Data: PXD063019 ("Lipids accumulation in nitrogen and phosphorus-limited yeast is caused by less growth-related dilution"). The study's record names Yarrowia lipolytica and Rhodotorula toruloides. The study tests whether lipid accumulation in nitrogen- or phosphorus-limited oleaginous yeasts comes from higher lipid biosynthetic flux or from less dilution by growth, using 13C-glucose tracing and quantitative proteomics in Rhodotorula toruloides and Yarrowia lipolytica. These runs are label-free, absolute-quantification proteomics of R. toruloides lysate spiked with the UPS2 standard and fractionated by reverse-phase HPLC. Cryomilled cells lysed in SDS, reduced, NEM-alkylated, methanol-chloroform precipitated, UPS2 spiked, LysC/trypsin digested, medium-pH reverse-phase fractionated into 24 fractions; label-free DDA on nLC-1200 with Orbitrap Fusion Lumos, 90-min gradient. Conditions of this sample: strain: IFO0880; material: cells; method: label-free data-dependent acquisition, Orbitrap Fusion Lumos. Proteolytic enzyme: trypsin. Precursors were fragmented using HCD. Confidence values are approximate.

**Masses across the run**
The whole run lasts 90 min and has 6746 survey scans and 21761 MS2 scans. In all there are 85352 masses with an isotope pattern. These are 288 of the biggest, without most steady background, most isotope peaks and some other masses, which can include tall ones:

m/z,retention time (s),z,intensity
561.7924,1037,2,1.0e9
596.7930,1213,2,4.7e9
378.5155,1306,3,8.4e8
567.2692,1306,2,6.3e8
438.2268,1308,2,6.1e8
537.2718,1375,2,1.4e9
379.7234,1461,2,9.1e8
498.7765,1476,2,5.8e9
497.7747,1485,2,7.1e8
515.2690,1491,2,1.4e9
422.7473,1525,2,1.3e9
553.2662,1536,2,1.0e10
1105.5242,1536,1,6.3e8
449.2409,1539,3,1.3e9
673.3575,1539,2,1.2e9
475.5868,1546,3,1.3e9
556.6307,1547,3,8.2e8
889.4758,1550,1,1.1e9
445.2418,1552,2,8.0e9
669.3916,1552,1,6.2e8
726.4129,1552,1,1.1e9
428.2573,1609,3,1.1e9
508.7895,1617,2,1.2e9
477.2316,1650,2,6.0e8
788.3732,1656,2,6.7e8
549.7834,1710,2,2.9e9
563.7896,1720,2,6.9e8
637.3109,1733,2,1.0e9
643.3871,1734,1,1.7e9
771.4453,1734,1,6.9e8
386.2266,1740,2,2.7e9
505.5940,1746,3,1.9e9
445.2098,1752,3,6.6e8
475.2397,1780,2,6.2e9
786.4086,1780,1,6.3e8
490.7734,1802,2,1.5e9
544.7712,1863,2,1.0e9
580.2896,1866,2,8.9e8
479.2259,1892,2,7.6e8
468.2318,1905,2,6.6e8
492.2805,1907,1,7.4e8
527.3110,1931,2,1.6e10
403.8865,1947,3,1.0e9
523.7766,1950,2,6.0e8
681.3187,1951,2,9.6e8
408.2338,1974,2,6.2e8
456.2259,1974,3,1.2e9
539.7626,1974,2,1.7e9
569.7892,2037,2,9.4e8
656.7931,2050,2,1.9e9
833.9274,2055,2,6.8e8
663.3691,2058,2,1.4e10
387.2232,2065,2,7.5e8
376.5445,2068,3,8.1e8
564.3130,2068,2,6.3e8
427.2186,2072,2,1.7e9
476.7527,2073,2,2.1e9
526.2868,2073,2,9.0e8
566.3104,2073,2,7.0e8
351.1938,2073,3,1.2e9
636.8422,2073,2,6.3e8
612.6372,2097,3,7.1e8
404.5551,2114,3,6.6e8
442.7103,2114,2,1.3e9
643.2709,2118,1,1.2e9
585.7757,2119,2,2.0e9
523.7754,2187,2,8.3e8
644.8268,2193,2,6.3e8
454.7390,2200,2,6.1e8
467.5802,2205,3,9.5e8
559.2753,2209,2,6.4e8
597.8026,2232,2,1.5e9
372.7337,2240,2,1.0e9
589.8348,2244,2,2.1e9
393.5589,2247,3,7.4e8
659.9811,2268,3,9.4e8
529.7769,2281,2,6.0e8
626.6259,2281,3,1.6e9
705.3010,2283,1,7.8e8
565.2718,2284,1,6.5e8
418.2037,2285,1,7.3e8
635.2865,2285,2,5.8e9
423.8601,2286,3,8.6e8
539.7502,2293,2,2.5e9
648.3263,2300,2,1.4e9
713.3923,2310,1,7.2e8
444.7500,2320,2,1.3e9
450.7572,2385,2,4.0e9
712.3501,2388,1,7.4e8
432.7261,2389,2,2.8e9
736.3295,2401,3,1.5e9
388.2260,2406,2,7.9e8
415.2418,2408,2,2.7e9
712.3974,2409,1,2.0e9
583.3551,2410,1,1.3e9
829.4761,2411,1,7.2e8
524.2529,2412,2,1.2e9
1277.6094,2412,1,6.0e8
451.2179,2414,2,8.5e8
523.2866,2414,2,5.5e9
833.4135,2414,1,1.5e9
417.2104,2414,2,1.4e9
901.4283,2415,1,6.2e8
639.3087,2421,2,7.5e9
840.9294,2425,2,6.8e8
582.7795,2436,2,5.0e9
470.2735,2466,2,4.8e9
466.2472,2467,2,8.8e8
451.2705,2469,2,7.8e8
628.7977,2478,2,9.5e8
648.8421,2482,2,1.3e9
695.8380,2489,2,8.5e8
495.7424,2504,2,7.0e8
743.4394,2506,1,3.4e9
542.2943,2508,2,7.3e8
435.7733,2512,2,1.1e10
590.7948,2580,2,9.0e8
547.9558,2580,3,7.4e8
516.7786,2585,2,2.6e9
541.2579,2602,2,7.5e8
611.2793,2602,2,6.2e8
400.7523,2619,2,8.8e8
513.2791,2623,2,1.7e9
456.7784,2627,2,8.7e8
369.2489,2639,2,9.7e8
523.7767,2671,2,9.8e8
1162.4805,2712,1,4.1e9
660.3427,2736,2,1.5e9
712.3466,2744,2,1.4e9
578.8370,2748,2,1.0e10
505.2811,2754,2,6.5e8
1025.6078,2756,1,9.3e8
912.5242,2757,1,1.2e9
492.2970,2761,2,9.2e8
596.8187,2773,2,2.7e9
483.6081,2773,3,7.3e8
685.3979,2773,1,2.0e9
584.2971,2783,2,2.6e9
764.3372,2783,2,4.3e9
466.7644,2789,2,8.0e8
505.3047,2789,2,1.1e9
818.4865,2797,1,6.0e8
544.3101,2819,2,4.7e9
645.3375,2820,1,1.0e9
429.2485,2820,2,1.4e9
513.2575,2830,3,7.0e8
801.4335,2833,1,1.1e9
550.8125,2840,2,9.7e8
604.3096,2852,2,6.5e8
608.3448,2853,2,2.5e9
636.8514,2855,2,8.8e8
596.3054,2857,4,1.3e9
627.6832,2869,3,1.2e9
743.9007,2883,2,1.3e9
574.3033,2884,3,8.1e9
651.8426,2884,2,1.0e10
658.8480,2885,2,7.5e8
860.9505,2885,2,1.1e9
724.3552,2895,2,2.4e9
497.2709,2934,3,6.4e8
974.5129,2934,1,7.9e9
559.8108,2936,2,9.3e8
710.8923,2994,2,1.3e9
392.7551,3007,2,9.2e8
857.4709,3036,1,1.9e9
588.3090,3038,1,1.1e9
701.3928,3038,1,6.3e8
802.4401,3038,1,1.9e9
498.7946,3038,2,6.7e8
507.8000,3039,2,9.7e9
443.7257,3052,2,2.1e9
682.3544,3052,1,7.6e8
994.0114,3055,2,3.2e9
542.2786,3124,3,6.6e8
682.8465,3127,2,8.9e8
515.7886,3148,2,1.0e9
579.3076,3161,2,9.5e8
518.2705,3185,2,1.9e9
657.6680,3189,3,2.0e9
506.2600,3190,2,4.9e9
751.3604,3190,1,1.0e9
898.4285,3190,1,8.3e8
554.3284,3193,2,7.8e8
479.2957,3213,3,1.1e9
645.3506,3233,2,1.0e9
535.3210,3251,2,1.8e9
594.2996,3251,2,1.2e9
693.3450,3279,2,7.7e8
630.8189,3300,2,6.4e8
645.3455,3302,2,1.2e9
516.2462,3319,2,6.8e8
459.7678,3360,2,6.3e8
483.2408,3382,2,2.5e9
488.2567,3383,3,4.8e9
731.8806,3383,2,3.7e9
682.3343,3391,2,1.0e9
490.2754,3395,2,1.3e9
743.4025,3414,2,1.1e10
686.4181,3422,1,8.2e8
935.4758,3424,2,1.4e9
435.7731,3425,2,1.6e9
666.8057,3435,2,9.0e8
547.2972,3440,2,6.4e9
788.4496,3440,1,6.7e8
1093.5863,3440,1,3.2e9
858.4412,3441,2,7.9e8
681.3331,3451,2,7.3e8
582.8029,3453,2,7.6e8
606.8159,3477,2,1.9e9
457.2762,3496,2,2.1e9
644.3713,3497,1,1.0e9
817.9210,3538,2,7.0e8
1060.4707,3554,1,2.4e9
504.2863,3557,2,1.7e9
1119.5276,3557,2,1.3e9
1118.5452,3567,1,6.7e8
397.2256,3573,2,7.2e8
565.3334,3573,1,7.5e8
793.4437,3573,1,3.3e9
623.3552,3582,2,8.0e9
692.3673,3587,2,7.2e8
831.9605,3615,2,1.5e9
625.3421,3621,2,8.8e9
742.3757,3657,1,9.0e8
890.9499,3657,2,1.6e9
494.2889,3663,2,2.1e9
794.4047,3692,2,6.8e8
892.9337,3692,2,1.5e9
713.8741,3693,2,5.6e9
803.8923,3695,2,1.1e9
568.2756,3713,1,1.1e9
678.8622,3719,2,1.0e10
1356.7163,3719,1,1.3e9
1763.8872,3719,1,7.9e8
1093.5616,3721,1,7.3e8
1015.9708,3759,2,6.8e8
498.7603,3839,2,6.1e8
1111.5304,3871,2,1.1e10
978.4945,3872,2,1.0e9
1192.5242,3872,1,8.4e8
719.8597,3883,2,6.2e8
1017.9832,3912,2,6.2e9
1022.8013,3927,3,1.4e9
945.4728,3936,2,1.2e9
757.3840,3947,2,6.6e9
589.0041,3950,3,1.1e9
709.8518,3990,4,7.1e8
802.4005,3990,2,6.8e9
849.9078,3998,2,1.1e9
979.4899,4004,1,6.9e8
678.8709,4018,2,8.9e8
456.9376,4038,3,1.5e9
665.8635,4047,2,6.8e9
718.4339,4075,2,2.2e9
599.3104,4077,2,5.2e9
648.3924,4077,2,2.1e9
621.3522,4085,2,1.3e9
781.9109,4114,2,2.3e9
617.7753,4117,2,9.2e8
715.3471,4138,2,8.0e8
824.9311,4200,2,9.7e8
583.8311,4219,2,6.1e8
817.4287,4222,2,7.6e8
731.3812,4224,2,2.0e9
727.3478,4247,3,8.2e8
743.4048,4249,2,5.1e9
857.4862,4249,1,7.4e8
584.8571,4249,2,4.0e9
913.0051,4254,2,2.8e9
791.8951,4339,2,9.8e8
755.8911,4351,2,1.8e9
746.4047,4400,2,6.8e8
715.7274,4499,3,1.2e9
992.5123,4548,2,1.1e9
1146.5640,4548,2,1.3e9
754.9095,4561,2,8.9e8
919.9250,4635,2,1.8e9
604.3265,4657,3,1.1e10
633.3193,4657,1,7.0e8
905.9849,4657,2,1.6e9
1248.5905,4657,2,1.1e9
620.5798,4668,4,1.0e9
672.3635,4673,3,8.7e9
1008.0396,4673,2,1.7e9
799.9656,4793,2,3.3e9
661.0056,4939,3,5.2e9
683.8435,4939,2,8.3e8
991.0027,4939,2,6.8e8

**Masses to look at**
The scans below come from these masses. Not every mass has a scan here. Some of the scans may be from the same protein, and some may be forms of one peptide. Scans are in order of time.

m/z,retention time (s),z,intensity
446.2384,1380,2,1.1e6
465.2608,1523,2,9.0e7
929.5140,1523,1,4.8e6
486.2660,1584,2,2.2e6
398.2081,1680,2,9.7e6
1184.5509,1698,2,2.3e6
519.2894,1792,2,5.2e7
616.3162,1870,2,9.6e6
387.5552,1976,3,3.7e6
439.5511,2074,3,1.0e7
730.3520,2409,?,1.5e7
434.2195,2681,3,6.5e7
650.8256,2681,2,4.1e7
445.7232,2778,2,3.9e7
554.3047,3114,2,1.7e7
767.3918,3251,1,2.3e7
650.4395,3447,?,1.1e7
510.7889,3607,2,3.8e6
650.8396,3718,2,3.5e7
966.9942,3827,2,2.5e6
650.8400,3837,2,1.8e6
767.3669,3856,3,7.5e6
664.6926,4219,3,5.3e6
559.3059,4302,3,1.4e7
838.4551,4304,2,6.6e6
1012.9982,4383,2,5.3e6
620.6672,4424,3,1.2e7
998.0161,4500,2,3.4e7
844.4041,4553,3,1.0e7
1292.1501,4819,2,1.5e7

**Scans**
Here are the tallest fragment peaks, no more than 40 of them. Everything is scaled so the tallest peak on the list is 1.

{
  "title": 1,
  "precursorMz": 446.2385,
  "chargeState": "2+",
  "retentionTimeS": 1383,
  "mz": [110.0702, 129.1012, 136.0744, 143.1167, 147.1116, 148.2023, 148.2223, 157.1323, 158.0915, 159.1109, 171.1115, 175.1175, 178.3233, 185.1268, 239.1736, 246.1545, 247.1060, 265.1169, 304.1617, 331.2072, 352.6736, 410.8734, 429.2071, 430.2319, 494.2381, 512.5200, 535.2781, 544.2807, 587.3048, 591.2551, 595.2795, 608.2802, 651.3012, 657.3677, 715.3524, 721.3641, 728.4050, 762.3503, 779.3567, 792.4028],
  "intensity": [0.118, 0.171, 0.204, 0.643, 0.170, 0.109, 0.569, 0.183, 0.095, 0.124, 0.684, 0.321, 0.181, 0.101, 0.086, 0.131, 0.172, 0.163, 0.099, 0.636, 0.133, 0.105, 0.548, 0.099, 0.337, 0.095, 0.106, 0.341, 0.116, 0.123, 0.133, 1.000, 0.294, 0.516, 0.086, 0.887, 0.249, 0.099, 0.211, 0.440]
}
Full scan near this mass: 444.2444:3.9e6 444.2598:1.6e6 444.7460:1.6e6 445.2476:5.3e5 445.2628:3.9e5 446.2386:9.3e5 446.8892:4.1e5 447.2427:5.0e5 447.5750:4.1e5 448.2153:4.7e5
Matched peaks:
143.1167,a2
157.1323,AL-CO internal
158.0915,y1-NH3
171.1115,b2
175.1175,y1
185.1268,AL internal
246.1545,y2
352.6736,y6-NH3^2
494.2381,y4
544.2807,y5-CH4SO
591.2551,y5-NH3
608.2802,y5
657.3677,y6-CH4SO
721.3641,y6
728.4050,y7-CH4SO
792.4028,y7
Putative peptide: VALNTM(ox)AR, probability 99%
Protein: Nicotinate-nucleotide pyrophosphorylase [carboxylating] (RHTO0S_05e09032g, A0A061ATL8)

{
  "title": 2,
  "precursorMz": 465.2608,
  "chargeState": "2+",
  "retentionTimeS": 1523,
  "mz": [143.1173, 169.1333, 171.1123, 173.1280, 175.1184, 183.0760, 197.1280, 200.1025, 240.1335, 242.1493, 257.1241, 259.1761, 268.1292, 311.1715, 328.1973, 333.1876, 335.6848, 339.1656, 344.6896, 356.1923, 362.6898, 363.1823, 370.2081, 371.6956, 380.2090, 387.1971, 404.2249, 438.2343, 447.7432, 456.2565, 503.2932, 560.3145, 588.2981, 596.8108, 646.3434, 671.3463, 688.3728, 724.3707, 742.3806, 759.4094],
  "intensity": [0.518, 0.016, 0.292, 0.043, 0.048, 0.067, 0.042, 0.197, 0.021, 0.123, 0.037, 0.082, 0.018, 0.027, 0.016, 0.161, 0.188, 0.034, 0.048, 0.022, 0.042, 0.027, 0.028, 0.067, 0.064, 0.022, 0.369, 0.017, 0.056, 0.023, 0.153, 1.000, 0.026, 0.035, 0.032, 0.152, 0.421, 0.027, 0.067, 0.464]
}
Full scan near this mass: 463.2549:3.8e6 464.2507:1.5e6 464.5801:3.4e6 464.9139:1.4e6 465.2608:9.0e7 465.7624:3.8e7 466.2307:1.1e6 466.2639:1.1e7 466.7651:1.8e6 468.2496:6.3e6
Matched peaks:
143.1173,a2
171.1123,b2
175.1184,y1
200.1025,AQ internal
242.1493,b3
257.1241,AQG internal
333.1876,y3
335.6848,y7-H2O^2
344.6896,y7^2
356.1923,AQGV internal
370.2081,b4
371.6956,y8-NH3^2
380.2090,y8^2
387.1971,y4-NH3
404.2249,y4
456.2565,parent-H2O^2
503.2932,y5
560.3145,y6
671.3463,y7-NH3
688.3728,y7
742.3806,y8-NH3
759.4094,y8
Putative peptide: GLAQGVAGTR, probability 99%
Protein: Anthranilate synthase component 2 (FGENESH: predicted gene_9.261, A0A0K3CH60)

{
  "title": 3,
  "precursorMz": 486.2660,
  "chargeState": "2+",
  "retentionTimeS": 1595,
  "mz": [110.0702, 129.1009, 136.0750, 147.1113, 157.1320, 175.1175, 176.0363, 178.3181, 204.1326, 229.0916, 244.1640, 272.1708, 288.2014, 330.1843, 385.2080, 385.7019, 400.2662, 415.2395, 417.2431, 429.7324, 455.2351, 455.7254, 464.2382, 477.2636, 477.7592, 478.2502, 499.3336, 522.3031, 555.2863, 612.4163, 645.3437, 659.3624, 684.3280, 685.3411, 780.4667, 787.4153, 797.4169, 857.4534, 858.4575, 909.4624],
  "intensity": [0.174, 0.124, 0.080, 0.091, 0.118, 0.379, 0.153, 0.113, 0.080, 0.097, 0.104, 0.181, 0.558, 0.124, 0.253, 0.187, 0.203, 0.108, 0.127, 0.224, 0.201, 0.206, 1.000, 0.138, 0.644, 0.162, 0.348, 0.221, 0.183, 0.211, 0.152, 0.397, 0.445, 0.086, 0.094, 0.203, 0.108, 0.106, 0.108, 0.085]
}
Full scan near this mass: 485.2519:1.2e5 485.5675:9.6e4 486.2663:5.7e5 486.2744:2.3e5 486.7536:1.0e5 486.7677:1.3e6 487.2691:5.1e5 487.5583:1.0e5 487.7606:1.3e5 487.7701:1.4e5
Matched peaks: nothing assigned
Putative peptide: unidentified

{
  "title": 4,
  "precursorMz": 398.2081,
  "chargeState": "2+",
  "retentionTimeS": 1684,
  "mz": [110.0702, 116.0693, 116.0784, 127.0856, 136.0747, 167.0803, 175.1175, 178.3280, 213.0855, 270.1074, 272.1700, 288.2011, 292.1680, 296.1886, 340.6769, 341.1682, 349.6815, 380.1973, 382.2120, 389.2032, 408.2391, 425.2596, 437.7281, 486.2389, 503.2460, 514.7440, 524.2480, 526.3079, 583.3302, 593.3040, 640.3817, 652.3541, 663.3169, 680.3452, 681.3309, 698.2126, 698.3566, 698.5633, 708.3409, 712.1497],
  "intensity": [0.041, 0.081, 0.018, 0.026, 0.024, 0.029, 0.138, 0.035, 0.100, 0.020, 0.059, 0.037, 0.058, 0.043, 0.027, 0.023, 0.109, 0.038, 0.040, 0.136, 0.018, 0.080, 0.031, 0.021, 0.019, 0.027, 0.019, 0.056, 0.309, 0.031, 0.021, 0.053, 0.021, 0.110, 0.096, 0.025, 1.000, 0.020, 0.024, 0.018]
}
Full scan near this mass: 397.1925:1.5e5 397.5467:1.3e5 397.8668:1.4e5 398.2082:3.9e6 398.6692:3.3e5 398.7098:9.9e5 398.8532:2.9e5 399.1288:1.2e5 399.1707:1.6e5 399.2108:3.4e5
Matched peaks:
110.0702,immonium H
175.1175,y1
270.1074,b3
288.2011,y2
389.2032,parent-H2O^2
425.2596,y3
526.3079,y4
Putative peptide: DGPTHIR, probability 25%; else DPGTHIR, probability 20%
Protein: PH domain-containing protein (YALI1_B10032g, A0A1D8N6V8, Yarrowia lipolytica), if the peptide is right

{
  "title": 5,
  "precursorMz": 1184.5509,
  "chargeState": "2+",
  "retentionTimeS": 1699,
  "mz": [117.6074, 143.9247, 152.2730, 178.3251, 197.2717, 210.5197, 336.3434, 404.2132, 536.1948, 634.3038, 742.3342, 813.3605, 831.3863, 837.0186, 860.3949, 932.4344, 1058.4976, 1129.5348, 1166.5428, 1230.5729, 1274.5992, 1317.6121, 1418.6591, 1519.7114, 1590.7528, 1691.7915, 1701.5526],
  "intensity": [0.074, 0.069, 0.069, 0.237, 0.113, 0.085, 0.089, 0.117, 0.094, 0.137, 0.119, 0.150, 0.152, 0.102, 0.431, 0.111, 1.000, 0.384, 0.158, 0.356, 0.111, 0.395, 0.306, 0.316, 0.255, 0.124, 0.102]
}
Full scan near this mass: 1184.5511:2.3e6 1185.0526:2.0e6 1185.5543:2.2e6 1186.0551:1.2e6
Matched peaks:
404.2132,y4
634.3038,y6
831.3863,b10-H2O
860.3949,y8
932.4344,b11-H2O
1058.4976,y10
1129.5348,y11
1230.5729,y12
1317.6121,y13
1418.6591,y14
1519.7114,y15
1590.7528,y16
1691.7915,y17
Putative peptide: AASASTSTTATTSTAPTPETEGAEK, probability 90%
Protein: Alpha/Beta hydrolase fold (FGENESH: predicted gene_1.489, A0A0K3C726)

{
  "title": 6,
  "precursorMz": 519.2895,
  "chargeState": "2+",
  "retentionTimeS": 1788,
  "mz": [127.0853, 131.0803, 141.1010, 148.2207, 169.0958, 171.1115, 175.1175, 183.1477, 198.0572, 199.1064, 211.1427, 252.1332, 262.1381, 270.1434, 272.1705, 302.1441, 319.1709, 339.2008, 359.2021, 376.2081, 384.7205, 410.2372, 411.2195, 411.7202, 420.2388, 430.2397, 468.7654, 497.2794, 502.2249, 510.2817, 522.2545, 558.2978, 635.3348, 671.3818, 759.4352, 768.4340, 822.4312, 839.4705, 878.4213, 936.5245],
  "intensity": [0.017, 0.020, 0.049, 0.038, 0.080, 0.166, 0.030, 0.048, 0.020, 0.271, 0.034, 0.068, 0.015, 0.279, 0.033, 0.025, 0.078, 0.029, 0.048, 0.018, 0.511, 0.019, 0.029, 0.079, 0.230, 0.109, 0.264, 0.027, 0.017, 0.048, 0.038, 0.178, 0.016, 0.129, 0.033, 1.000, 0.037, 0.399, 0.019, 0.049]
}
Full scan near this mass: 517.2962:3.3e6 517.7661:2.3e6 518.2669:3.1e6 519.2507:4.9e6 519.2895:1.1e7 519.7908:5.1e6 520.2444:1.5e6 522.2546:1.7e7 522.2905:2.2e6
Matched peaks:
141.1010,PA-CO internal
169.0958,PA internal
171.1115,a2
175.1175,y1
183.1477,PL-CO internal
199.1064,b2
211.1427,PL internal
252.1332,b3-H2O
270.1434,b3
272.1705,y2
339.2008,PLQ internal
359.2021,y3
376.2081,y7-NH3^2
384.7205,y7^2
410.2372,APLQ internal
420.2388,y8^2
430.2397,y4
468.7654,y9^2
510.2817,parent-H2O^2
558.2978,y5
671.3818,y6
768.4340,y7
839.4705,y8
936.5245,y9
Putative peptide: TPAPLQASPR, probability 99%
Protein: SAC domain-containing protein (FGENESH: predicted gene_9.310, A0A0K3CJI7)

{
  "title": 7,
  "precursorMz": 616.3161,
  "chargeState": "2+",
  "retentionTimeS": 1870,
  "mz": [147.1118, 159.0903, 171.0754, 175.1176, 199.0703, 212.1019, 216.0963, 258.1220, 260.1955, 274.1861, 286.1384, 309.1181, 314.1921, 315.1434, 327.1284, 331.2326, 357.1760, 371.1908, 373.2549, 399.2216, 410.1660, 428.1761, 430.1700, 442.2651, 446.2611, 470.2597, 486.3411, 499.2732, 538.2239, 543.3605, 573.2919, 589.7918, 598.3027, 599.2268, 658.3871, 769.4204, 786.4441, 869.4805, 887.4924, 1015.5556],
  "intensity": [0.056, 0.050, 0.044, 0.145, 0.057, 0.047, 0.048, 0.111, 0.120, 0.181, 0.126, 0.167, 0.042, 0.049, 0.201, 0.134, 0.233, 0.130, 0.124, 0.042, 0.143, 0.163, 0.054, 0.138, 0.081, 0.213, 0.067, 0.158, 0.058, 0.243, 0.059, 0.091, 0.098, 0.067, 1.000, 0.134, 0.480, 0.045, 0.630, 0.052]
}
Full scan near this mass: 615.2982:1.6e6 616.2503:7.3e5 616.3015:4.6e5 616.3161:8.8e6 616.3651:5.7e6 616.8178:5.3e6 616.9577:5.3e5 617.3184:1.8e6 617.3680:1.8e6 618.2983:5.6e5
Matched peaks:
175.1176,y1
199.0703,b2-H2O
216.0963,SQ internal
274.1861,y2
286.1384,DGL internal
327.1284,b3-H2O
373.2549,y3
428.1761,b4-H2O
486.3411,y4
499.2732,y9-H2O^2
543.3605,y5
658.3871,y6
769.4204,y7-NH3
786.4441,y7
869.4805,y8-H2O
887.4924,y8
1015.5556,y9
Putative peptide: ESQTQDGLVVR, probability 99%
Protein: BY PROTMAP: gi|342320526|gb|EGU12466.1| ATP dependent helicase [Rhodotorula glutinis ATCC 204091] (FGENESH: predicted gene_7.148, A0A0K3CH32)

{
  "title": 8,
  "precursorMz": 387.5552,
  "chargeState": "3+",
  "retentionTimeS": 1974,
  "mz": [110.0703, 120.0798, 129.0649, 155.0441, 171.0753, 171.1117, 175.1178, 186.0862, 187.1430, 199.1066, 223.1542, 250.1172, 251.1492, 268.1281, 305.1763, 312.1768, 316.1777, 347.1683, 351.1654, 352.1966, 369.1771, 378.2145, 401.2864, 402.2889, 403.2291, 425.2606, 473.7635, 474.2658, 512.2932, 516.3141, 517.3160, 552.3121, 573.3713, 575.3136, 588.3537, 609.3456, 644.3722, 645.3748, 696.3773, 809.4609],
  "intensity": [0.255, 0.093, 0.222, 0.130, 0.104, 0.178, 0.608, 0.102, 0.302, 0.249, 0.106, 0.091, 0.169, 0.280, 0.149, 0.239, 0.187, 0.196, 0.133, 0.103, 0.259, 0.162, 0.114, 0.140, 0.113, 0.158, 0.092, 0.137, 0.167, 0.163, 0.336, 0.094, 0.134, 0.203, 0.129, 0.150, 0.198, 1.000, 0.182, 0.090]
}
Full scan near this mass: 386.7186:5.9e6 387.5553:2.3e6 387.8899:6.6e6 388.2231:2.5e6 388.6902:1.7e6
Matched peaks:
110.0703,immonium H
175.1178,y1
187.1430,a2
305.1763,y5^2
312.1768,y2
316.1777,b6-H2O^2
352.1966,b3
425.2606,y3
473.7635,y8^2
512.2932,y4
552.3121,b5
609.3456,y5
696.3773,y6
809.4609,y7
Putative peptide: TLHLSPSLHR, probability 99%
Protein: branched-chain-amino-acid transaminase (AAT19DRAFT_14610, A0A2T0A8C0)

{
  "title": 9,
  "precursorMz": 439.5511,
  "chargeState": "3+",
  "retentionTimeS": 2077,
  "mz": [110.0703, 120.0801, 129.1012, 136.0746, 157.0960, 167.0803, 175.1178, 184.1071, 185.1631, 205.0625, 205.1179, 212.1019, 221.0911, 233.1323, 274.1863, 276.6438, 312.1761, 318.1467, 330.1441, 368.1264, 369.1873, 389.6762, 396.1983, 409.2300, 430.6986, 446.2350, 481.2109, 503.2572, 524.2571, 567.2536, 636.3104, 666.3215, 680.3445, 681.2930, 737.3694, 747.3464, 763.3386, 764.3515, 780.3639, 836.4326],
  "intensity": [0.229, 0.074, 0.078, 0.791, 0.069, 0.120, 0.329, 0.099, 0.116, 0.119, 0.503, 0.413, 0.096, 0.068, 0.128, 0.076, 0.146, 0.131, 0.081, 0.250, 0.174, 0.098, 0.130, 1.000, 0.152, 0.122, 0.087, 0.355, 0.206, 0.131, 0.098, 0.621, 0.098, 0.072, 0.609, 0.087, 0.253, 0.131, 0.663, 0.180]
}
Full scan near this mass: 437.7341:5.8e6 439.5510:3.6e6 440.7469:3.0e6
Matched peaks:
110.0703,immonium H
129.1012,VG-CO internal
136.0746,immonium Y
157.0960,VG internal
175.1178,y1
205.0625,GM(ox) internal
205.1179,y3^2
221.0911,b2
312.1761,y2
318.1467,GM(ox)L internal
368.1264,b3
369.1873,y7^2
409.2300,y3
481.2109,b4
524.2571,y4
680.3445,y6
737.3694,y7
836.4326,y8
Putative peptide: YGM(ox)LVGGVDPHR, probability 99%
Protein: Nicotinate-nucleotide pyrophosphorylase [carboxylating] (RHTO0S_05e09032g, A0A061ATL8)

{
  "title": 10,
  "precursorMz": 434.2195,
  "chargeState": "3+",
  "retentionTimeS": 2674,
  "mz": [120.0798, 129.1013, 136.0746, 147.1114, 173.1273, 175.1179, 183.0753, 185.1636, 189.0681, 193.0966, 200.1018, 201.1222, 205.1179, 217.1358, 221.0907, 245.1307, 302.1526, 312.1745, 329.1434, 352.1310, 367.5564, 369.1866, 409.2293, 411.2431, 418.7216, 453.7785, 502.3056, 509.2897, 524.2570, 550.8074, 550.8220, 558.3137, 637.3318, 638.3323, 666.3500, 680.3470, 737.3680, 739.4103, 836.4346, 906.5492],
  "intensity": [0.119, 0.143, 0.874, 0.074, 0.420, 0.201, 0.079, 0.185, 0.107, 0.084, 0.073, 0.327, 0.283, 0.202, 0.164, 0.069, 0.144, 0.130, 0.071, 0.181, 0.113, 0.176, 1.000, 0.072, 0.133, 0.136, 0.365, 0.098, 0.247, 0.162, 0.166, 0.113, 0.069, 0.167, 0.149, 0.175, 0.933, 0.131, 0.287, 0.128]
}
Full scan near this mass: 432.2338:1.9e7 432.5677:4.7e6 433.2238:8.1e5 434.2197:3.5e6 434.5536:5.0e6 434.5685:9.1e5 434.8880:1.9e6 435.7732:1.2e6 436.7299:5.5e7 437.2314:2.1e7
Compared with scan 9, this peptide measures about 15.99 Da lighter. Recurring here: scan 9's y2, y3, y3^2, y4, y6, y7, y7^2 and y8. Shifted by that mass: scan 9's b3 to 352.1310.
Matched peaks:
136.0746,immonium Y
175.1179,y1
189.0681,GM internal
193.0966,a2
205.1179,y3^2
217.1358,ML-CO internal
221.0907,b2
245.1307,ML internal
302.1526,GML internal
312.1745,y2
329.1434,GGVD internal
352.1310,b3
369.1866,y7^2
409.2293,y3
418.7216,y8^2
524.2570,y4
680.3470,y6
737.3680,y7
836.4346,y8
Putative peptide: YGMLVGGVDPHR, probability 99%
Protein: Nicotinate-nucleotide pyrophosphorylase [carboxylating] (RHTO0S_05e09032g, A0A061ATL8)

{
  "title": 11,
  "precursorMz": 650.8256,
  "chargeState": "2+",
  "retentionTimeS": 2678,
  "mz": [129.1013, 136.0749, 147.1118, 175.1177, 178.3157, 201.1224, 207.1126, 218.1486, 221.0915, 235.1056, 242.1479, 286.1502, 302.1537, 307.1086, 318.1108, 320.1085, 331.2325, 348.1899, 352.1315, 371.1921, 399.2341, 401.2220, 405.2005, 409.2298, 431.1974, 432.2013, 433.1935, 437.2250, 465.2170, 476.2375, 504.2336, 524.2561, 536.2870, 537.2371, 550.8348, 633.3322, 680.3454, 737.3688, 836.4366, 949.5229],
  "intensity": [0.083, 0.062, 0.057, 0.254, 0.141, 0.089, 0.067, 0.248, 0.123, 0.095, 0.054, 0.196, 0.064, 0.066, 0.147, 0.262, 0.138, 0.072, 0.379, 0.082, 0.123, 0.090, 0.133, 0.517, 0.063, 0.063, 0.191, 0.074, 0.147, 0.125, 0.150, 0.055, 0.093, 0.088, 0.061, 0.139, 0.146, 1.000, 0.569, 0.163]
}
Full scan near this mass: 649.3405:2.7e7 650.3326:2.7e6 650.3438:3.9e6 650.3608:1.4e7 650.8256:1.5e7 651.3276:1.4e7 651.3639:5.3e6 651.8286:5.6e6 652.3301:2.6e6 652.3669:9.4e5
The same neutral mass as scan 10, in a different charge state and at about the same time. Recurring here: scan 10's b2, b3, y1, y3, y4, y6, y7 and y8.
Matched peaks:
136.0749,immonium Y
175.1177,y1
221.0915,b2
302.1537,GML internal
352.1315,b3
401.2220,GMLV internal
409.2298,y3
465.2170,b4
524.2561,y4
680.3454,y6
737.3688,y7
836.4366,y8
949.5229,y9
Putative peptide: YGMLVGGVDPHR, probability 99%
Protein: Nicotinate-nucleotide pyrophosphorylase [carboxylating] (RHTO0S_05e09032g, A0A061ATL8)

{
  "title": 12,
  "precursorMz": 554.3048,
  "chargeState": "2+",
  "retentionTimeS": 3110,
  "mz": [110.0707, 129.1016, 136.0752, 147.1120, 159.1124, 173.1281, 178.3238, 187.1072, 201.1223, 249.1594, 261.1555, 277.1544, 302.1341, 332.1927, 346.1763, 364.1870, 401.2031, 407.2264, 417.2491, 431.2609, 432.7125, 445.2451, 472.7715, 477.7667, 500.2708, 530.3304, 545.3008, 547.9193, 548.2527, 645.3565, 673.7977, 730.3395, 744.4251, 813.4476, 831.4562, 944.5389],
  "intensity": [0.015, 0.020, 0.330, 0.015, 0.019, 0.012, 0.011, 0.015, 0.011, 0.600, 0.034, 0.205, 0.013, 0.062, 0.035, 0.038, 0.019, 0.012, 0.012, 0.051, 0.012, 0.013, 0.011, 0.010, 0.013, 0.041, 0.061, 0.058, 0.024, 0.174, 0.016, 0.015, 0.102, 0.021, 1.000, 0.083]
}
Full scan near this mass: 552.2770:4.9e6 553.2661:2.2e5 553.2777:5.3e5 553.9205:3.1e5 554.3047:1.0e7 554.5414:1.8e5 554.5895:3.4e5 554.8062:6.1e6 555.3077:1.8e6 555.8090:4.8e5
Matched peaks:
129.1016,y1-H2O
136.0752,immonium Y
147.1120,y1
173.1281,LS-CO internal
187.1072,y2-NH3
201.1223,LS internal
249.1594,a2
261.1555,y3
277.1544,b2
302.1341,SVD internal
332.1927,y4
346.1763,b3-H2O
364.1870,b3
401.2031,SVDV internal
407.2264,y9-H2O^2
431.2609,y5
445.2451,b4-H2O
472.7715,y10^2
530.3304,y6
545.3008,parent-H2O^2
645.3565,y7
744.4251,y8
813.4476,y9-H2O
831.4562,y9
944.5389,y10
Putative peptide: YLSVDVVAGGK, probability 99%
Protein: BY PROTMAP: gi|472587794|gb|EMS25290.1| actin-bundling protein [Rhodosporidium toruloides NP11] gi|647398854|emb|CDR43088.1| RHTO0S07e08174g1_1 [Rhodosporidium toruloides] (FGENESH: predicted gene_7.270, A0A0K3CE58)

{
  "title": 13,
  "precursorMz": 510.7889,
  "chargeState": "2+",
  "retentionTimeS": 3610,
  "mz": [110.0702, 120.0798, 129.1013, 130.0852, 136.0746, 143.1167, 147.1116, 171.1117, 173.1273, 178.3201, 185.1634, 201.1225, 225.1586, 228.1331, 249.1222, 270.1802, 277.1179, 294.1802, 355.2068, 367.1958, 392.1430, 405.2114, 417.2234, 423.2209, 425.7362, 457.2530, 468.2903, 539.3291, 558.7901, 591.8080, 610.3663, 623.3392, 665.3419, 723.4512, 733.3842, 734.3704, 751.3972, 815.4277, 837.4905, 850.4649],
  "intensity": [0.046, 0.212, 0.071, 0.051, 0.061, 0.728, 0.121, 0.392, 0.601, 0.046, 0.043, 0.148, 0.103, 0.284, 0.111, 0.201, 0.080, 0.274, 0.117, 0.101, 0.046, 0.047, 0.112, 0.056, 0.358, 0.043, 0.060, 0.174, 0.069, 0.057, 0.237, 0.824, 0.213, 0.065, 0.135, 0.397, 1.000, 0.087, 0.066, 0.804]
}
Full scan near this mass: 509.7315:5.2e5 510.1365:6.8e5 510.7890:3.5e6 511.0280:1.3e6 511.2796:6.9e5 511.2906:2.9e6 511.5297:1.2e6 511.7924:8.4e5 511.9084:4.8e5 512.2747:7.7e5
Matched peaks:
120.0798,immonium F
129.1013,y1-H2O
130.0852,y1-NH3
143.1167,a2
147.1116,y1
171.1117,b2
173.1273,LS-CO internal
201.1225,LS internal
228.1331,VQ internal
249.1222,EF-CO internal
270.1802,b3
277.1179,EF internal
294.1802,y2
367.1958,y6-H2O^2
405.2114,y3-H2O
417.2234,y7-NH3^2
423.2209,y3
425.7362,y7^2
623.3392,y5
733.3842,y6-H2O
734.3704,y6-NH3
751.3972,y6
850.4649,y7
Putative peptide: GLVQLSEFK, probability 99%
Protein: XAP5, circadian clock regulator-domain containing protein (AAT19DRAFT_16033, A0A2T0A5N5)

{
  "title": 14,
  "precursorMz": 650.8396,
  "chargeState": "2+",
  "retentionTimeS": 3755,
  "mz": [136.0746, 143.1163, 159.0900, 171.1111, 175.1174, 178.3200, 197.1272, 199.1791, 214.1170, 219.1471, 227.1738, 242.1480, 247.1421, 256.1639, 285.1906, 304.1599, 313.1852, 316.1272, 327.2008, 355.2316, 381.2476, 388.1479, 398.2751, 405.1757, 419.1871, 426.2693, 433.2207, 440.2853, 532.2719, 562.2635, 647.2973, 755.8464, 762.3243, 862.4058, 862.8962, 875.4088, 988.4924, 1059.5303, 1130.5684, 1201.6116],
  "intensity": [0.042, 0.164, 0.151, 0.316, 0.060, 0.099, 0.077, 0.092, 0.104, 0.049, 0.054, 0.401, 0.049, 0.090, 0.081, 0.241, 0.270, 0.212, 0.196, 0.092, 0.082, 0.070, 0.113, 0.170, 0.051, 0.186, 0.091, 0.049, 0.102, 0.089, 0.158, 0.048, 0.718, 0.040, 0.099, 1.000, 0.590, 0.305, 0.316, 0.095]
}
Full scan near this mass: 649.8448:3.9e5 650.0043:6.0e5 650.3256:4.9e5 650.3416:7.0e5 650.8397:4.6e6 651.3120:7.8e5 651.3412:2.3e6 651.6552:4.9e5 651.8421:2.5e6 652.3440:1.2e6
Matched peaks:
143.1163,a2
171.1111,b2
175.1174,y1
199.1791,LI-CO internal
214.1170,AAA internal
227.1738,LI internal
242.1480,b3
256.1639,AAL internal
285.1906,a4
304.1599,y2
313.1852,b4
327.2008,AAAL internal
398.2751,a5
419.1871,y3
426.2693,b5
532.2719,y4
647.2973,y5
762.3243,y6
875.4088,y7
988.4924,y8
1059.5303,y9
1130.5684,y10
1201.6116,y11
Putative peptide: VAAALIDDLDER, probability 99%
Protein: EF-hand domain-containing protein (FGENESH: predicted gene_5.5, A0A0K3CA19)

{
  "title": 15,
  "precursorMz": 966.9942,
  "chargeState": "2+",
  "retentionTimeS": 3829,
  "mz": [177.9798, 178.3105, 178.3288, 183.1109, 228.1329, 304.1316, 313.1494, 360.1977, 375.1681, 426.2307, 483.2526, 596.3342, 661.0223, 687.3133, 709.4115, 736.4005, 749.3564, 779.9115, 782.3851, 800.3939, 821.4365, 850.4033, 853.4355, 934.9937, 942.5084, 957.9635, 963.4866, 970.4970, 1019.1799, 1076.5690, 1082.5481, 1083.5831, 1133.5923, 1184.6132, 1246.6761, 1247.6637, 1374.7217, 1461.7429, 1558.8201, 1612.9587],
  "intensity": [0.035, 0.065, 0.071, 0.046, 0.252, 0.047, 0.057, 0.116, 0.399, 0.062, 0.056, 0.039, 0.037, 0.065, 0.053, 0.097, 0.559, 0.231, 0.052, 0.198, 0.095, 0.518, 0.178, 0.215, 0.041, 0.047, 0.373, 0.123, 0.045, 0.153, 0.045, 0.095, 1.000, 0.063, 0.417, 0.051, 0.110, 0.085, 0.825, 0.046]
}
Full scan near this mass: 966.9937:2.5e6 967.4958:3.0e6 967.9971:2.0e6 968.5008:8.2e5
Matched peaks:
228.1329,b3
304.1316,GVM(ox) internal
313.1494,PSQ internal
360.1977,y3
375.1681,b4
426.2307,PSQI internal
483.2526,PSQIG internal
596.3342,PSQIGI internal
687.3133,b7
736.4005,b8-CH4SO
749.3564,y6
779.9115,y14^2
782.3851,b8-H2O
800.3939,b8
850.4033,y7
853.4355,y15^2
934.9937,parent-CH4SO^2
942.5084,a10
963.4866,y8
970.4970,b10
1076.5690,y9
1083.5831,b11
1133.5923,y10
1246.6761,y11
1374.7217,y12
1558.8201,y14
Putative peptide: AGVM(ox)PSQIGIITPYEGQR, probability 99%
Protein: BY PROTMAP: gi|342320526|gb|EGU12466.1| ATP dependent helicase [Rhodotorula glutinis ATCC 204091] (FGENESH: predicted gene_7.148, A0A0K3CH32)

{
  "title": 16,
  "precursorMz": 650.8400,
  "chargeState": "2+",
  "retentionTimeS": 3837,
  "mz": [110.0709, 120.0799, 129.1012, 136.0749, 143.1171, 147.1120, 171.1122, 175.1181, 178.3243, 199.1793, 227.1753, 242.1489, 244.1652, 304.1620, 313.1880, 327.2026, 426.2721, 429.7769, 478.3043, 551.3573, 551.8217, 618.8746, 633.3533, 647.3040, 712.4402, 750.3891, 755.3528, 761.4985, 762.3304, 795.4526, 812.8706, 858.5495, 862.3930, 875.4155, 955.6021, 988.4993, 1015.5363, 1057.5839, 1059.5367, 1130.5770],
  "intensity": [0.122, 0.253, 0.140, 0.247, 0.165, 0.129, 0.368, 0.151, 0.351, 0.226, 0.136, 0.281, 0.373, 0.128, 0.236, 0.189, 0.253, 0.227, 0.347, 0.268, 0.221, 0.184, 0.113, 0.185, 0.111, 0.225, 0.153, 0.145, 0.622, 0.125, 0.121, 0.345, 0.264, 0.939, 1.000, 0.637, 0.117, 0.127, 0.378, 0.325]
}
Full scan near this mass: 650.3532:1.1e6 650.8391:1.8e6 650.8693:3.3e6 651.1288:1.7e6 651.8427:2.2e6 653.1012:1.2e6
The same precursor as scan 14. Recurring here: that scan's y1, y2, y5, y6, y7, y8, y9 and y10.
Matched peaks:
143.1171,a2
171.1122,b2
175.1181,y1
199.1793,LI-CO internal
227.1753,LI internal
242.1489,b3
304.1620,y2
313.1880,b4
327.2026,AAAL internal
426.2721,b5
647.3040,y5
762.3304,y6
875.4155,y7
988.4993,y8
1059.5367,y9
1130.5770,y10
Putative peptide: VAAALIDDLDER, probability 99%
Protein: EF-hand domain-containing protein (FGENESH: predicted gene_5.5, A0A0K3CA19)
Likely co-fragmented peptide: TPM(ox)PPPLPPLPK (2+), giving y1 147.1120, y2 244.1652, y5 551.3573, b7 750.3891, y7 761.4985, y8 858.5495, y9 955.6021, b10 1057.5839

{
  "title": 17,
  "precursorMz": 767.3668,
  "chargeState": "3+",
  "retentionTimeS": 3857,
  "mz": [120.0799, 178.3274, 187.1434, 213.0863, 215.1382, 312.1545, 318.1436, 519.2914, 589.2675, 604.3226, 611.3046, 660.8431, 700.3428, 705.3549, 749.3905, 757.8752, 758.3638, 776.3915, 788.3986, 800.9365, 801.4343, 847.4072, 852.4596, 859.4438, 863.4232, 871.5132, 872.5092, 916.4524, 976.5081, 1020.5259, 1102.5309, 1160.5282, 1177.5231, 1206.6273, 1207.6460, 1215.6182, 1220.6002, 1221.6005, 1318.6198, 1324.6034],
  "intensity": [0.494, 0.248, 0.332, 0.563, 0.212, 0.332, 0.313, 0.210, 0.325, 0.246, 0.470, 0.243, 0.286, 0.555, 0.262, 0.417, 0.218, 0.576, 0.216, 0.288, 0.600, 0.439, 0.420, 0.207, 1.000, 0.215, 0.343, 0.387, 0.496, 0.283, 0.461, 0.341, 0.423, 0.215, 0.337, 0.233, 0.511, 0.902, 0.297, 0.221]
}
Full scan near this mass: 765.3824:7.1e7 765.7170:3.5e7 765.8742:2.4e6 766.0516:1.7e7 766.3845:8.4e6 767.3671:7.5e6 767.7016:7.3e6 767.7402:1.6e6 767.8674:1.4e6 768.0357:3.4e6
Matched peaks:
120.0799,immonium F
519.2914,y5
589.2675,b12^2
700.3428,b8
705.3549,y7
776.3915,y8
847.4072,b9
863.4232,y9
976.5081,y10
1177.5231,b12
1220.6002,y12-H2O
1324.6034,b13
Putative peptide: RGGGPSSTFSQDFLSAADSASVR, probability 90%
Protein: BY PROTMAP: gi|342320526|gb|EGU12466.1| ATP dependent helicase [Rhodotorula glutinis ATCC 204091] (FGENESH: predicted gene_7.148, A0A0K3CH32)

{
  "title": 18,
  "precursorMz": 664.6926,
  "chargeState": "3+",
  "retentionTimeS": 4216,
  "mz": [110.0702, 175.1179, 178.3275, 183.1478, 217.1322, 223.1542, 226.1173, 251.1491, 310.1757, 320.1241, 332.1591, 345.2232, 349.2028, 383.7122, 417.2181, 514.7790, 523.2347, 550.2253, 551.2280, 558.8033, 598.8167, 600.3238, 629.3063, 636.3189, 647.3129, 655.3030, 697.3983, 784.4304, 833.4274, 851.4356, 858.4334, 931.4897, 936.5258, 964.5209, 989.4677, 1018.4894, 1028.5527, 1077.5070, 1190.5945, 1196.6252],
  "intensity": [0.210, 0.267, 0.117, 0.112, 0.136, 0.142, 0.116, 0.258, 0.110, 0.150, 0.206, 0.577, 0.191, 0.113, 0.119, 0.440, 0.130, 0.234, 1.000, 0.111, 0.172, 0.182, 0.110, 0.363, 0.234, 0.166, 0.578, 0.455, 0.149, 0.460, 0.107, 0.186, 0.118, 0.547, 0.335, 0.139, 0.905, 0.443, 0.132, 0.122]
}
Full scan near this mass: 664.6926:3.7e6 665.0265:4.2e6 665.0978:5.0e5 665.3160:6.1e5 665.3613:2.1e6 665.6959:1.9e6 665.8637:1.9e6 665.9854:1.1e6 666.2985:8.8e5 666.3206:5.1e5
Matched peaks:
110.0702,immonium H
175.1179,y1
332.1591,PFS internal
349.2028,y6^2
383.7122,y7-H2O^2
417.2181,b9-H2O^2
514.7790,y9^2
697.3983,y6
784.4304,y7
833.4274,b9-H2O
851.4356,b9
931.4897,y8
936.5258,a10
964.5209,b10
1028.5527,y9
Putative peptide: AHGLSNLTGLPFSPPVQTR, probability 90%
Protein: SAC domain-containing protein (FGENESH: predicted gene_9.310, A0A0K3CJI7)

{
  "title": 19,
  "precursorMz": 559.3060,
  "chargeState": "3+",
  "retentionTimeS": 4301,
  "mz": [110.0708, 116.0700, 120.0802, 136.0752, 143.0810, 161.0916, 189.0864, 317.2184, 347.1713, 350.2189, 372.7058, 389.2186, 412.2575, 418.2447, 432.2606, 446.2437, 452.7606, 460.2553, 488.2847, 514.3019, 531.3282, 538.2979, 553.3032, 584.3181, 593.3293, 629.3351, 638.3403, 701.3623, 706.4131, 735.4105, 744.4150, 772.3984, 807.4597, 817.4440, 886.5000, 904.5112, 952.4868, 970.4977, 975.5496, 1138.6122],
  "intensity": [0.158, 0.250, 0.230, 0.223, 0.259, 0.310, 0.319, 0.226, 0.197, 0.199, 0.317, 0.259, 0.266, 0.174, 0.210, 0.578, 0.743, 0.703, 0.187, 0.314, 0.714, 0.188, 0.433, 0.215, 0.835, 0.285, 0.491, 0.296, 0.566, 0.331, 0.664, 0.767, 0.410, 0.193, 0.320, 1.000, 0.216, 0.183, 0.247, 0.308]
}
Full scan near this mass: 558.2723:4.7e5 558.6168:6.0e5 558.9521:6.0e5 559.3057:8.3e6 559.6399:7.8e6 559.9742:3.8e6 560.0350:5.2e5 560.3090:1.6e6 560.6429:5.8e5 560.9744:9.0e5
Matched peaks:
110.0708,immonium H
120.0802,immonium F
136.0752,immonium Y
161.0916,a2
189.0864,b2
317.2184,y3
350.2189,VLH internal
452.7606,y8^2
538.2979,b5
553.3032,parent-H2O^3
593.3293,y5
629.3351,y11-H2O^2
638.3403,y11^2
701.3623,b6
706.4131,y6
735.4105,y13-H2O^2
744.4150,y13^2
772.3984,b7
807.4597,y7
886.5000,y8-H2O
904.5112,y8
952.4868,b9-H2O
970.4977,b9
975.5496,y9
1138.6122,y10
Putative peptide: STVLHYAPTLFEGLK, probability 99%
Protein: branched-chain-amino-acid transaminase (AAT19DRAFT_14610, A0A2T0A8C0)

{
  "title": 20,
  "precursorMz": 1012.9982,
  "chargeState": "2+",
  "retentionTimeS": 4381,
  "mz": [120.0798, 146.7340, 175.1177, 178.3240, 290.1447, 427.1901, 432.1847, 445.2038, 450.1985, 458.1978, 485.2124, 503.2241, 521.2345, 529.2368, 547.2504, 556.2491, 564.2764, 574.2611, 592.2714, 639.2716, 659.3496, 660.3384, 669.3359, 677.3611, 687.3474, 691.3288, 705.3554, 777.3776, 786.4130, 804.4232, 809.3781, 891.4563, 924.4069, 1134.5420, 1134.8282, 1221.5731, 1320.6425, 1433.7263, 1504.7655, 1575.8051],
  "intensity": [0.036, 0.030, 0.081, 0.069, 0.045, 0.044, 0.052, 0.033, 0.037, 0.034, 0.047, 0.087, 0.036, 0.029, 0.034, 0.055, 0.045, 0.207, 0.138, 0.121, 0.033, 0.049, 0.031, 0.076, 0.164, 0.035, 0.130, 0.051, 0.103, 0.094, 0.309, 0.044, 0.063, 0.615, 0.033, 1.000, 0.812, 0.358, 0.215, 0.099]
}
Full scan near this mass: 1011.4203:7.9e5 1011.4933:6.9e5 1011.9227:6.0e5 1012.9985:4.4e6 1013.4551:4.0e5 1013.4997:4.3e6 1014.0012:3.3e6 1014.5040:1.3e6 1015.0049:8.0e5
Matched peaks:
120.0798,immonium F
175.1177,y1
290.1447,y2
432.1847,b5-H2O
450.1985,b5
503.2241,b6-H2O
521.2345,b6
564.2764,a7
574.2611,b7-H2O
592.2714,b7
639.2716,y5
677.3611,a8
687.3474,b8-H2O
705.3554,b8
786.4130,b9-H2O
804.4232,b9
809.3781,y7
891.4563,b10
924.4069,y8
1134.5420,y10
1221.5731,y11
1320.6425,y12
1433.7263,y13
1504.7655,y14
1575.8051,y15
Putative peptide: FGSGTAAIVSPIDGIGYEDR, probability 99%
Protein: branched-chain-amino-acid transaminase (AAT19DRAFT_14610, A0A2T0A8C0)

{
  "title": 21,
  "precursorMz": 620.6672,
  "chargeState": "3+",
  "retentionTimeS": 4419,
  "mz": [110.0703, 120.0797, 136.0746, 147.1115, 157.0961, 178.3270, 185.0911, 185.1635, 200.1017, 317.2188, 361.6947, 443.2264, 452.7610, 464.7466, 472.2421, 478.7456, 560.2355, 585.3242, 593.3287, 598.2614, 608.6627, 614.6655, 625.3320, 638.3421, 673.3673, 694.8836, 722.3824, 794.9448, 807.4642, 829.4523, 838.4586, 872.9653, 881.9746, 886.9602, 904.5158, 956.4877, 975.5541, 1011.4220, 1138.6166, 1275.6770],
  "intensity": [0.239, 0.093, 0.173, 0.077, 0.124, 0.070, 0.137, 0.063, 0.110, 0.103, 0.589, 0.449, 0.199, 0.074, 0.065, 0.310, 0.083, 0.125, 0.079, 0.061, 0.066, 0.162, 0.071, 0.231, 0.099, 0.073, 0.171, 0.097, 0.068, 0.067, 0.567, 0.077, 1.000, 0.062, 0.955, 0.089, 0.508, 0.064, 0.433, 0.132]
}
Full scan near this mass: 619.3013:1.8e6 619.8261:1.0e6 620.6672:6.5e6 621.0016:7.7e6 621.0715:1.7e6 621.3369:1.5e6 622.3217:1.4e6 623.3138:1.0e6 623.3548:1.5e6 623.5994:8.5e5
Relative to scan 19, this peptide measures about 184.08 Da heavier. Shared peaks include scan 19's y3, y5, y7, y8, y8^2, y9, y10 and y11^2. Moved by the same mass: that scan's b5 to 722.3824 (b7 here), b7 to 956.4877 (b9 here).
Matched peaks:
110.0703,immonium H
120.0797,immonium F
136.0746,immonium Y
147.1115,y1
157.0961,a2
185.0911,b2
317.2188,y3
361.6947,b7^2
443.2264,b8^2
452.7610,y8^2
472.2421,b5
478.7456,b9^2
585.3242,b6
593.3287,y5
614.6655,parent-H2O^3
625.3320,b12-H2O^2
638.3421,y11^2
694.8836,y12^2
722.3824,b7
794.9448,y14^2
807.4642,y7
829.4523,y15-H2O^2
838.4586,y15^2
872.9653,y16-H2O^2
881.9746,y16^2
904.5158,y8
956.4877,b9
975.5541,y9
1138.6166,y10
1275.6770,y11
Putative peptide: PSSTVLHYAPTLFEGLK, probability 99%
Protein: branched-chain-amino-acid transaminase (AAT19DRAFT_14610, A0A2T0A8C0)

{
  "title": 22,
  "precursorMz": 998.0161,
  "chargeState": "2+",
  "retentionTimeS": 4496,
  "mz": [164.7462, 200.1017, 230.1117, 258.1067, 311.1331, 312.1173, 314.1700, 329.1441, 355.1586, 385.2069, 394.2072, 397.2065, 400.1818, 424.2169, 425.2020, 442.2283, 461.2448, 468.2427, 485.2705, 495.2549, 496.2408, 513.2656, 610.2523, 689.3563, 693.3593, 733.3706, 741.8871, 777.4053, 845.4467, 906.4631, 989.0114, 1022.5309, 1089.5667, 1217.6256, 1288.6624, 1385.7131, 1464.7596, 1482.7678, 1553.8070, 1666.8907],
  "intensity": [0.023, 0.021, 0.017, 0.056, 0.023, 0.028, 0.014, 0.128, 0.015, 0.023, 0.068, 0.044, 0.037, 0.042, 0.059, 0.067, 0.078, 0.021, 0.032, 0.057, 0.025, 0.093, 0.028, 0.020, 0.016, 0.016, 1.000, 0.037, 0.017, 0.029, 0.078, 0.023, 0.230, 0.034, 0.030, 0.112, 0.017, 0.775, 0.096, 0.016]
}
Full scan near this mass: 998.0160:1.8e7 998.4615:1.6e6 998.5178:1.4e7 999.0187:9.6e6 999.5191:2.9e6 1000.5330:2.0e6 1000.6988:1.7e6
Matched peaks:
200.1017,AQ internal
230.1117,a2
258.1067,b2
311.1331,b3-H2O
312.1173,b3-NH3
314.1700,EAL internal
329.1441,b3
385.2069,EALA internal
394.2072,PPAQ internal
424.2169,b4-H2O
425.2020,b4-NH3
442.2283,b4
461.2448,y5
485.2705,a5
495.2549,b5-H2O
496.2408,b5-NH3
513.2656,b5
689.3563,y7
693.3593,y14^2
733.3706,y15-NH3^2
741.8871,y15^2
777.4053,y16^2
845.4467,y9
906.4631,b9
989.0114,parent-H2O^2
1089.5667,y11
1217.6256,y12
1288.6624,y13
1385.7131,y14
1464.7596,y15-H2O
1482.7678,y15
1553.8070,y16
1666.8907,y17
Putative peptide: QEALAPPAQPFGVLDSAAGR, probability 99%
Protein: SAC domain-containing protein (FGENESH: predicted gene_9.310, A0A0K3CJI7)

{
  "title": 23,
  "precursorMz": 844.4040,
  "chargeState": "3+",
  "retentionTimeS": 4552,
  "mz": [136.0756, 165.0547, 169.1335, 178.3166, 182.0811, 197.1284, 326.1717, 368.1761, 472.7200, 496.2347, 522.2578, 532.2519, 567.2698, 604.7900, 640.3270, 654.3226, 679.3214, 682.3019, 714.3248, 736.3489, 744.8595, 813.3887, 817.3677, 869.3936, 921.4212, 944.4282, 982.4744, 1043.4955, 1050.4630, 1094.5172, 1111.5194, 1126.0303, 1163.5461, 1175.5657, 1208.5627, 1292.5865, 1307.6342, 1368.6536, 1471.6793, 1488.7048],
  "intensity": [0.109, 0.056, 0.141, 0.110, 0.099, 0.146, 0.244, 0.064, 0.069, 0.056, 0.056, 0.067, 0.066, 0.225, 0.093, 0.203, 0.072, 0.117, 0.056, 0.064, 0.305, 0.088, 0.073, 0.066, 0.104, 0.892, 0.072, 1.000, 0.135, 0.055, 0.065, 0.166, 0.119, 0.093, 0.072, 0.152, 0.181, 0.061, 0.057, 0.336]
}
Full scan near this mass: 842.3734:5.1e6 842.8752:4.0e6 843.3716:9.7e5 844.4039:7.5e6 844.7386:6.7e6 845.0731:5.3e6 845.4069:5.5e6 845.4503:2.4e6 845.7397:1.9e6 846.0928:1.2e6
Matched peaks:
136.0756,immonium Y
169.1335,VP-CO internal
182.0811,y1
197.1284,VP internal
326.1717,PVE internal
368.1761,b3
472.7200,b8^2
496.2347,b4
522.2578,b9^2
532.2519,y4
567.2698,b5
679.3214,y5
682.3019,b6
736.3489,y12-NH3^2
744.8595,y12^2
921.4212,y7
944.4282,b8
1043.4955,b9
1050.4630,y8
1126.0303,b19^2
1163.5461,y9
1175.5657,b20^2
1292.5865,y10
1368.6536,b12
1471.6793,y12-NH3
1488.7048,y12
Putative peptide: MVHQADYVVPVEIENQFHNVY, probability 99%
Protein: BY PROTMAP: gi|472581270|gb|EMS19014.1| protein phosphatase [Rhodosporidium toruloides NP11] gi|647399928|emb|CDR44912.1| RHTO0S10e03092g1_1 [Rhodosporidium toruloides] (FGENESH: predicted gene_6.273, A0A0K3CG44)

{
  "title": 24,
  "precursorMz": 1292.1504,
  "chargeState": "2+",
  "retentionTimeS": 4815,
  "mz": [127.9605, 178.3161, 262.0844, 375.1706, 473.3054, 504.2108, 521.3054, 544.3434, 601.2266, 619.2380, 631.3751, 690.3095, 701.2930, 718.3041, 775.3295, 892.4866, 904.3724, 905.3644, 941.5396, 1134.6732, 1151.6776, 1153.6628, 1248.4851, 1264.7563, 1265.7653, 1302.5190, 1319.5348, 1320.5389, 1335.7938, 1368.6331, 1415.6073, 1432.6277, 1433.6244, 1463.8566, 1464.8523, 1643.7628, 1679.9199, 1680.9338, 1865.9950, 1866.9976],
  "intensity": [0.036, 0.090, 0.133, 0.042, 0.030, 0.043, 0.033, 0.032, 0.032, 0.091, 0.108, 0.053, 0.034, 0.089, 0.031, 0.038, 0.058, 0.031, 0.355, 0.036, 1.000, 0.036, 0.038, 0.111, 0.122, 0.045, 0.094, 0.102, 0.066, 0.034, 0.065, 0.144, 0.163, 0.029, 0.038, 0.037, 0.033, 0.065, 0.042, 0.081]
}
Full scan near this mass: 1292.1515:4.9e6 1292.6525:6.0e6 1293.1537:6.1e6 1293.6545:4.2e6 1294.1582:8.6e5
Matched peaks:
262.0844,b2
375.1706,b3
473.3054,y4
504.2108,b4
521.3054,PLPNV internal
544.3434,y5
601.2266,b5-H2O
619.2380,b5
631.3751,y6
690.3095,a6
718.3041,b6
775.3295,b7
904.3724,b8
941.5396,y9
1151.6776,y11
1248.4851,b11
1264.7563,y12
1265.7653,y12 isotope
1302.5190,b12-NH3
1319.5348,b12
1320.5389,b12 isotope
1335.7938,y13
1415.6073,b13-NH3
1432.6277,b13
1433.6244,b13 isotope
1463.8566,y14
1464.8523,y14 isotope
1679.9199,y16
1680.9338,y16 isotope
1865.9950,y18
1866.9976,y18 isotope
Putative peptide: NM(ox)LEDVGESEQAIPLPNVSANVLK, probability 99%
Protein: E3 ubiquitin ligase complex SCF subunit (Rt10032_c02g0881, A0A511KBS7)

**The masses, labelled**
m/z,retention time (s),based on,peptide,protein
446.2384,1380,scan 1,VALNTM(ox)AR,Nicotinate-nucleotide pyrophosphorylase [carboxylating] (A0A061ATL8)
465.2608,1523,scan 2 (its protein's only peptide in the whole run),GLAQGVAGTR,Anthranilate synthase component 2 (A0A0K3CH60) (rests on one peptide)
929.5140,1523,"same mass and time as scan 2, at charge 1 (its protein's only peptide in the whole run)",GLAQGVAGTR,Anthranilate synthase component 2 (A0A0K3CH60) (rests on one peptide)
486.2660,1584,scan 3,unknown,-
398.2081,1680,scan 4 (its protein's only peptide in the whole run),DGPTHIR (only a guess),"PH domain-containing protein (A0A1D8N6V8), if the peptide is right (rests on one peptide)"
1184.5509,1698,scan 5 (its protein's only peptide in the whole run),AASASTSTTATTSTAPTPETEGAEK,Alpha/Beta hydrolase fold (A0A0K3C726) (rests on one peptide)
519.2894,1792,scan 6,TPAPLQASPR,SAC domain-containing protein (A0A0K3CJI7)
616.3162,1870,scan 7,ESQTQDGLVVR,BY PROTMAP: gi|342320526|gb|EGU12466.1| ATP dependent helicase [Rhodotorula glutinis ATCC 204091] (A0A0K3CH32)
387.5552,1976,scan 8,TLHLSPSLHR,branched-chain-amino-acid transaminase (A0A2T0A8C0)
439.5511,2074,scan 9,YGM(ox)LVGGVDPHR,Nicotinate-nucleotide pyrophosphorylase [carboxylating] (A0A061ATL8)
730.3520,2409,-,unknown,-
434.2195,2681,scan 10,YGMLVGGVDPHR,Nicotinate-nucleotide pyrophosphorylase [carboxylating] (A0A061ATL8)
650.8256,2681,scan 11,YGMLVGGVDPHR,Nicotinate-nucleotide pyrophosphorylase [carboxylating] (A0A061ATL8)
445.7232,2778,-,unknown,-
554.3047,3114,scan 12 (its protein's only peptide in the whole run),YLSVDVVAGGK,BY PROTMAP: gi|472587794|gb|EMS25290.1| actin-bundling protein [Rhodosporidium toruloides NP11] gi|647398854|emb|CDR43088.1| RHTO0S07e08174g1_1 [Rhodosporidium toruloides] (A0A0K3CE58) (rests on one peptide)
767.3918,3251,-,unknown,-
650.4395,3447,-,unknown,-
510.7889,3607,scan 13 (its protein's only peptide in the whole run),GLVQLSEFK,"XAP5, circadian clock regulator-domain containing protein (A0A2T0A5N5) (rests on one peptide)"
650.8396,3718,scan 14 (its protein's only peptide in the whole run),VAAALIDDLDER,EF-hand domain-containing protein (A0A0K3CA19) (rests on one peptide)
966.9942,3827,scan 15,AGVM(ox)PSQIGIITPYEGQR,BY PROTMAP: gi|342320526|gb|EGU12466.1| ATP dependent helicase [Rhodotorula glutinis ATCC 204091] (A0A0K3CH32)
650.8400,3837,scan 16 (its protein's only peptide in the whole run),VAAALIDDLDER,EF-hand domain-containing protein (A0A0K3CA19) (rests on one peptide)
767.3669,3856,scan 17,RGGGPSSTFSQDFLSAADSASVR,BY PROTMAP: gi|342320526|gb|EGU12466.1| ATP dependent helicase [Rhodotorula glutinis ATCC 204091] (A0A0K3CH32)
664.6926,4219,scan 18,AHGLSNLTGLPFSPPVQTR,SAC domain-containing protein (A0A0K3CJI7)
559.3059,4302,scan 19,STVLHYAPTLFEGLK,branched-chain-amino-acid transaminase (A0A2T0A8C0)
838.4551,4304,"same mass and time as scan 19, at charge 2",STVLHYAPTLFEGLK,branched-chain-amino-acid transaminase (A0A2T0A8C0)
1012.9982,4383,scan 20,FGSGTAAIVSPIDGIGYEDR,branched-chain-amino-acid transaminase (A0A2T0A8C0)
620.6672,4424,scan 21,PSSTVLHYAPTLFEGLK,branched-chain-amino-acid transaminase (A0A2T0A8C0)
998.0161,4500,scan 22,QEALAPPAQPFGVLDSAAGR,SAC domain-containing protein (A0A0K3CJI7)
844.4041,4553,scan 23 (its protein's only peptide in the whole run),MVHQADYVVPVEIENQFHNVY,BY PROTMAP: gi|472581270|gb|EMS19014.1| protein phosphatase [Rhodosporidium toruloides NP11] gi|647399928|emb|CDR44912.1| RHTO0S10e03092g1_1 [Rhodosporidium toruloides] (A0A0K3CG44) (rests on one peptide)
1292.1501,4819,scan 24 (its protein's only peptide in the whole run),NM(ox)LEDVGESEQAIPLPNVSANVLK,E3 ubiquitin ligase complex SCF subunit (A0A511KBS7) (rests on one peptide)

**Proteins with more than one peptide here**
- Scans 1, 9, 10 and 11: 2 peptides of Nicotinate-nucleotide pyrophosphorylase [carboxylating] (RHTO0S_05e09032g, A0A061ATL8). These scans cover residues 116-123 and 163-174 of its 314 residues.
- Scans 6, 18 and 22: 3 peptides of SAC domain-containing protein (FGENESH: predicted gene_9.310, A0A0K3CJI7). These scans cover residues 980-999, 1059-1068 and 1580-1598 of its 1682 residues.
- Scans 7, 15 and 17: 3 peptides of BY PROTMAP: gi|342320526|gb|EGU12466.1| ATP dependent helicase [Rhodotorula glutinis ATCC 204091] (FGENESH: predicted gene_7.148, A0A0K3CH32). These scans cover residues 313-323, 776-793 and 997-1019 of its 1086 residues.
- Scans 8, 19, 20 and 21: 4 peptides of branched-chain-amino-acid transaminase (AAT19DRAFT_14610, A0A2T0A8C0). These scans cover residues 25-34, 129-145 and 388-407 of its 447 residues.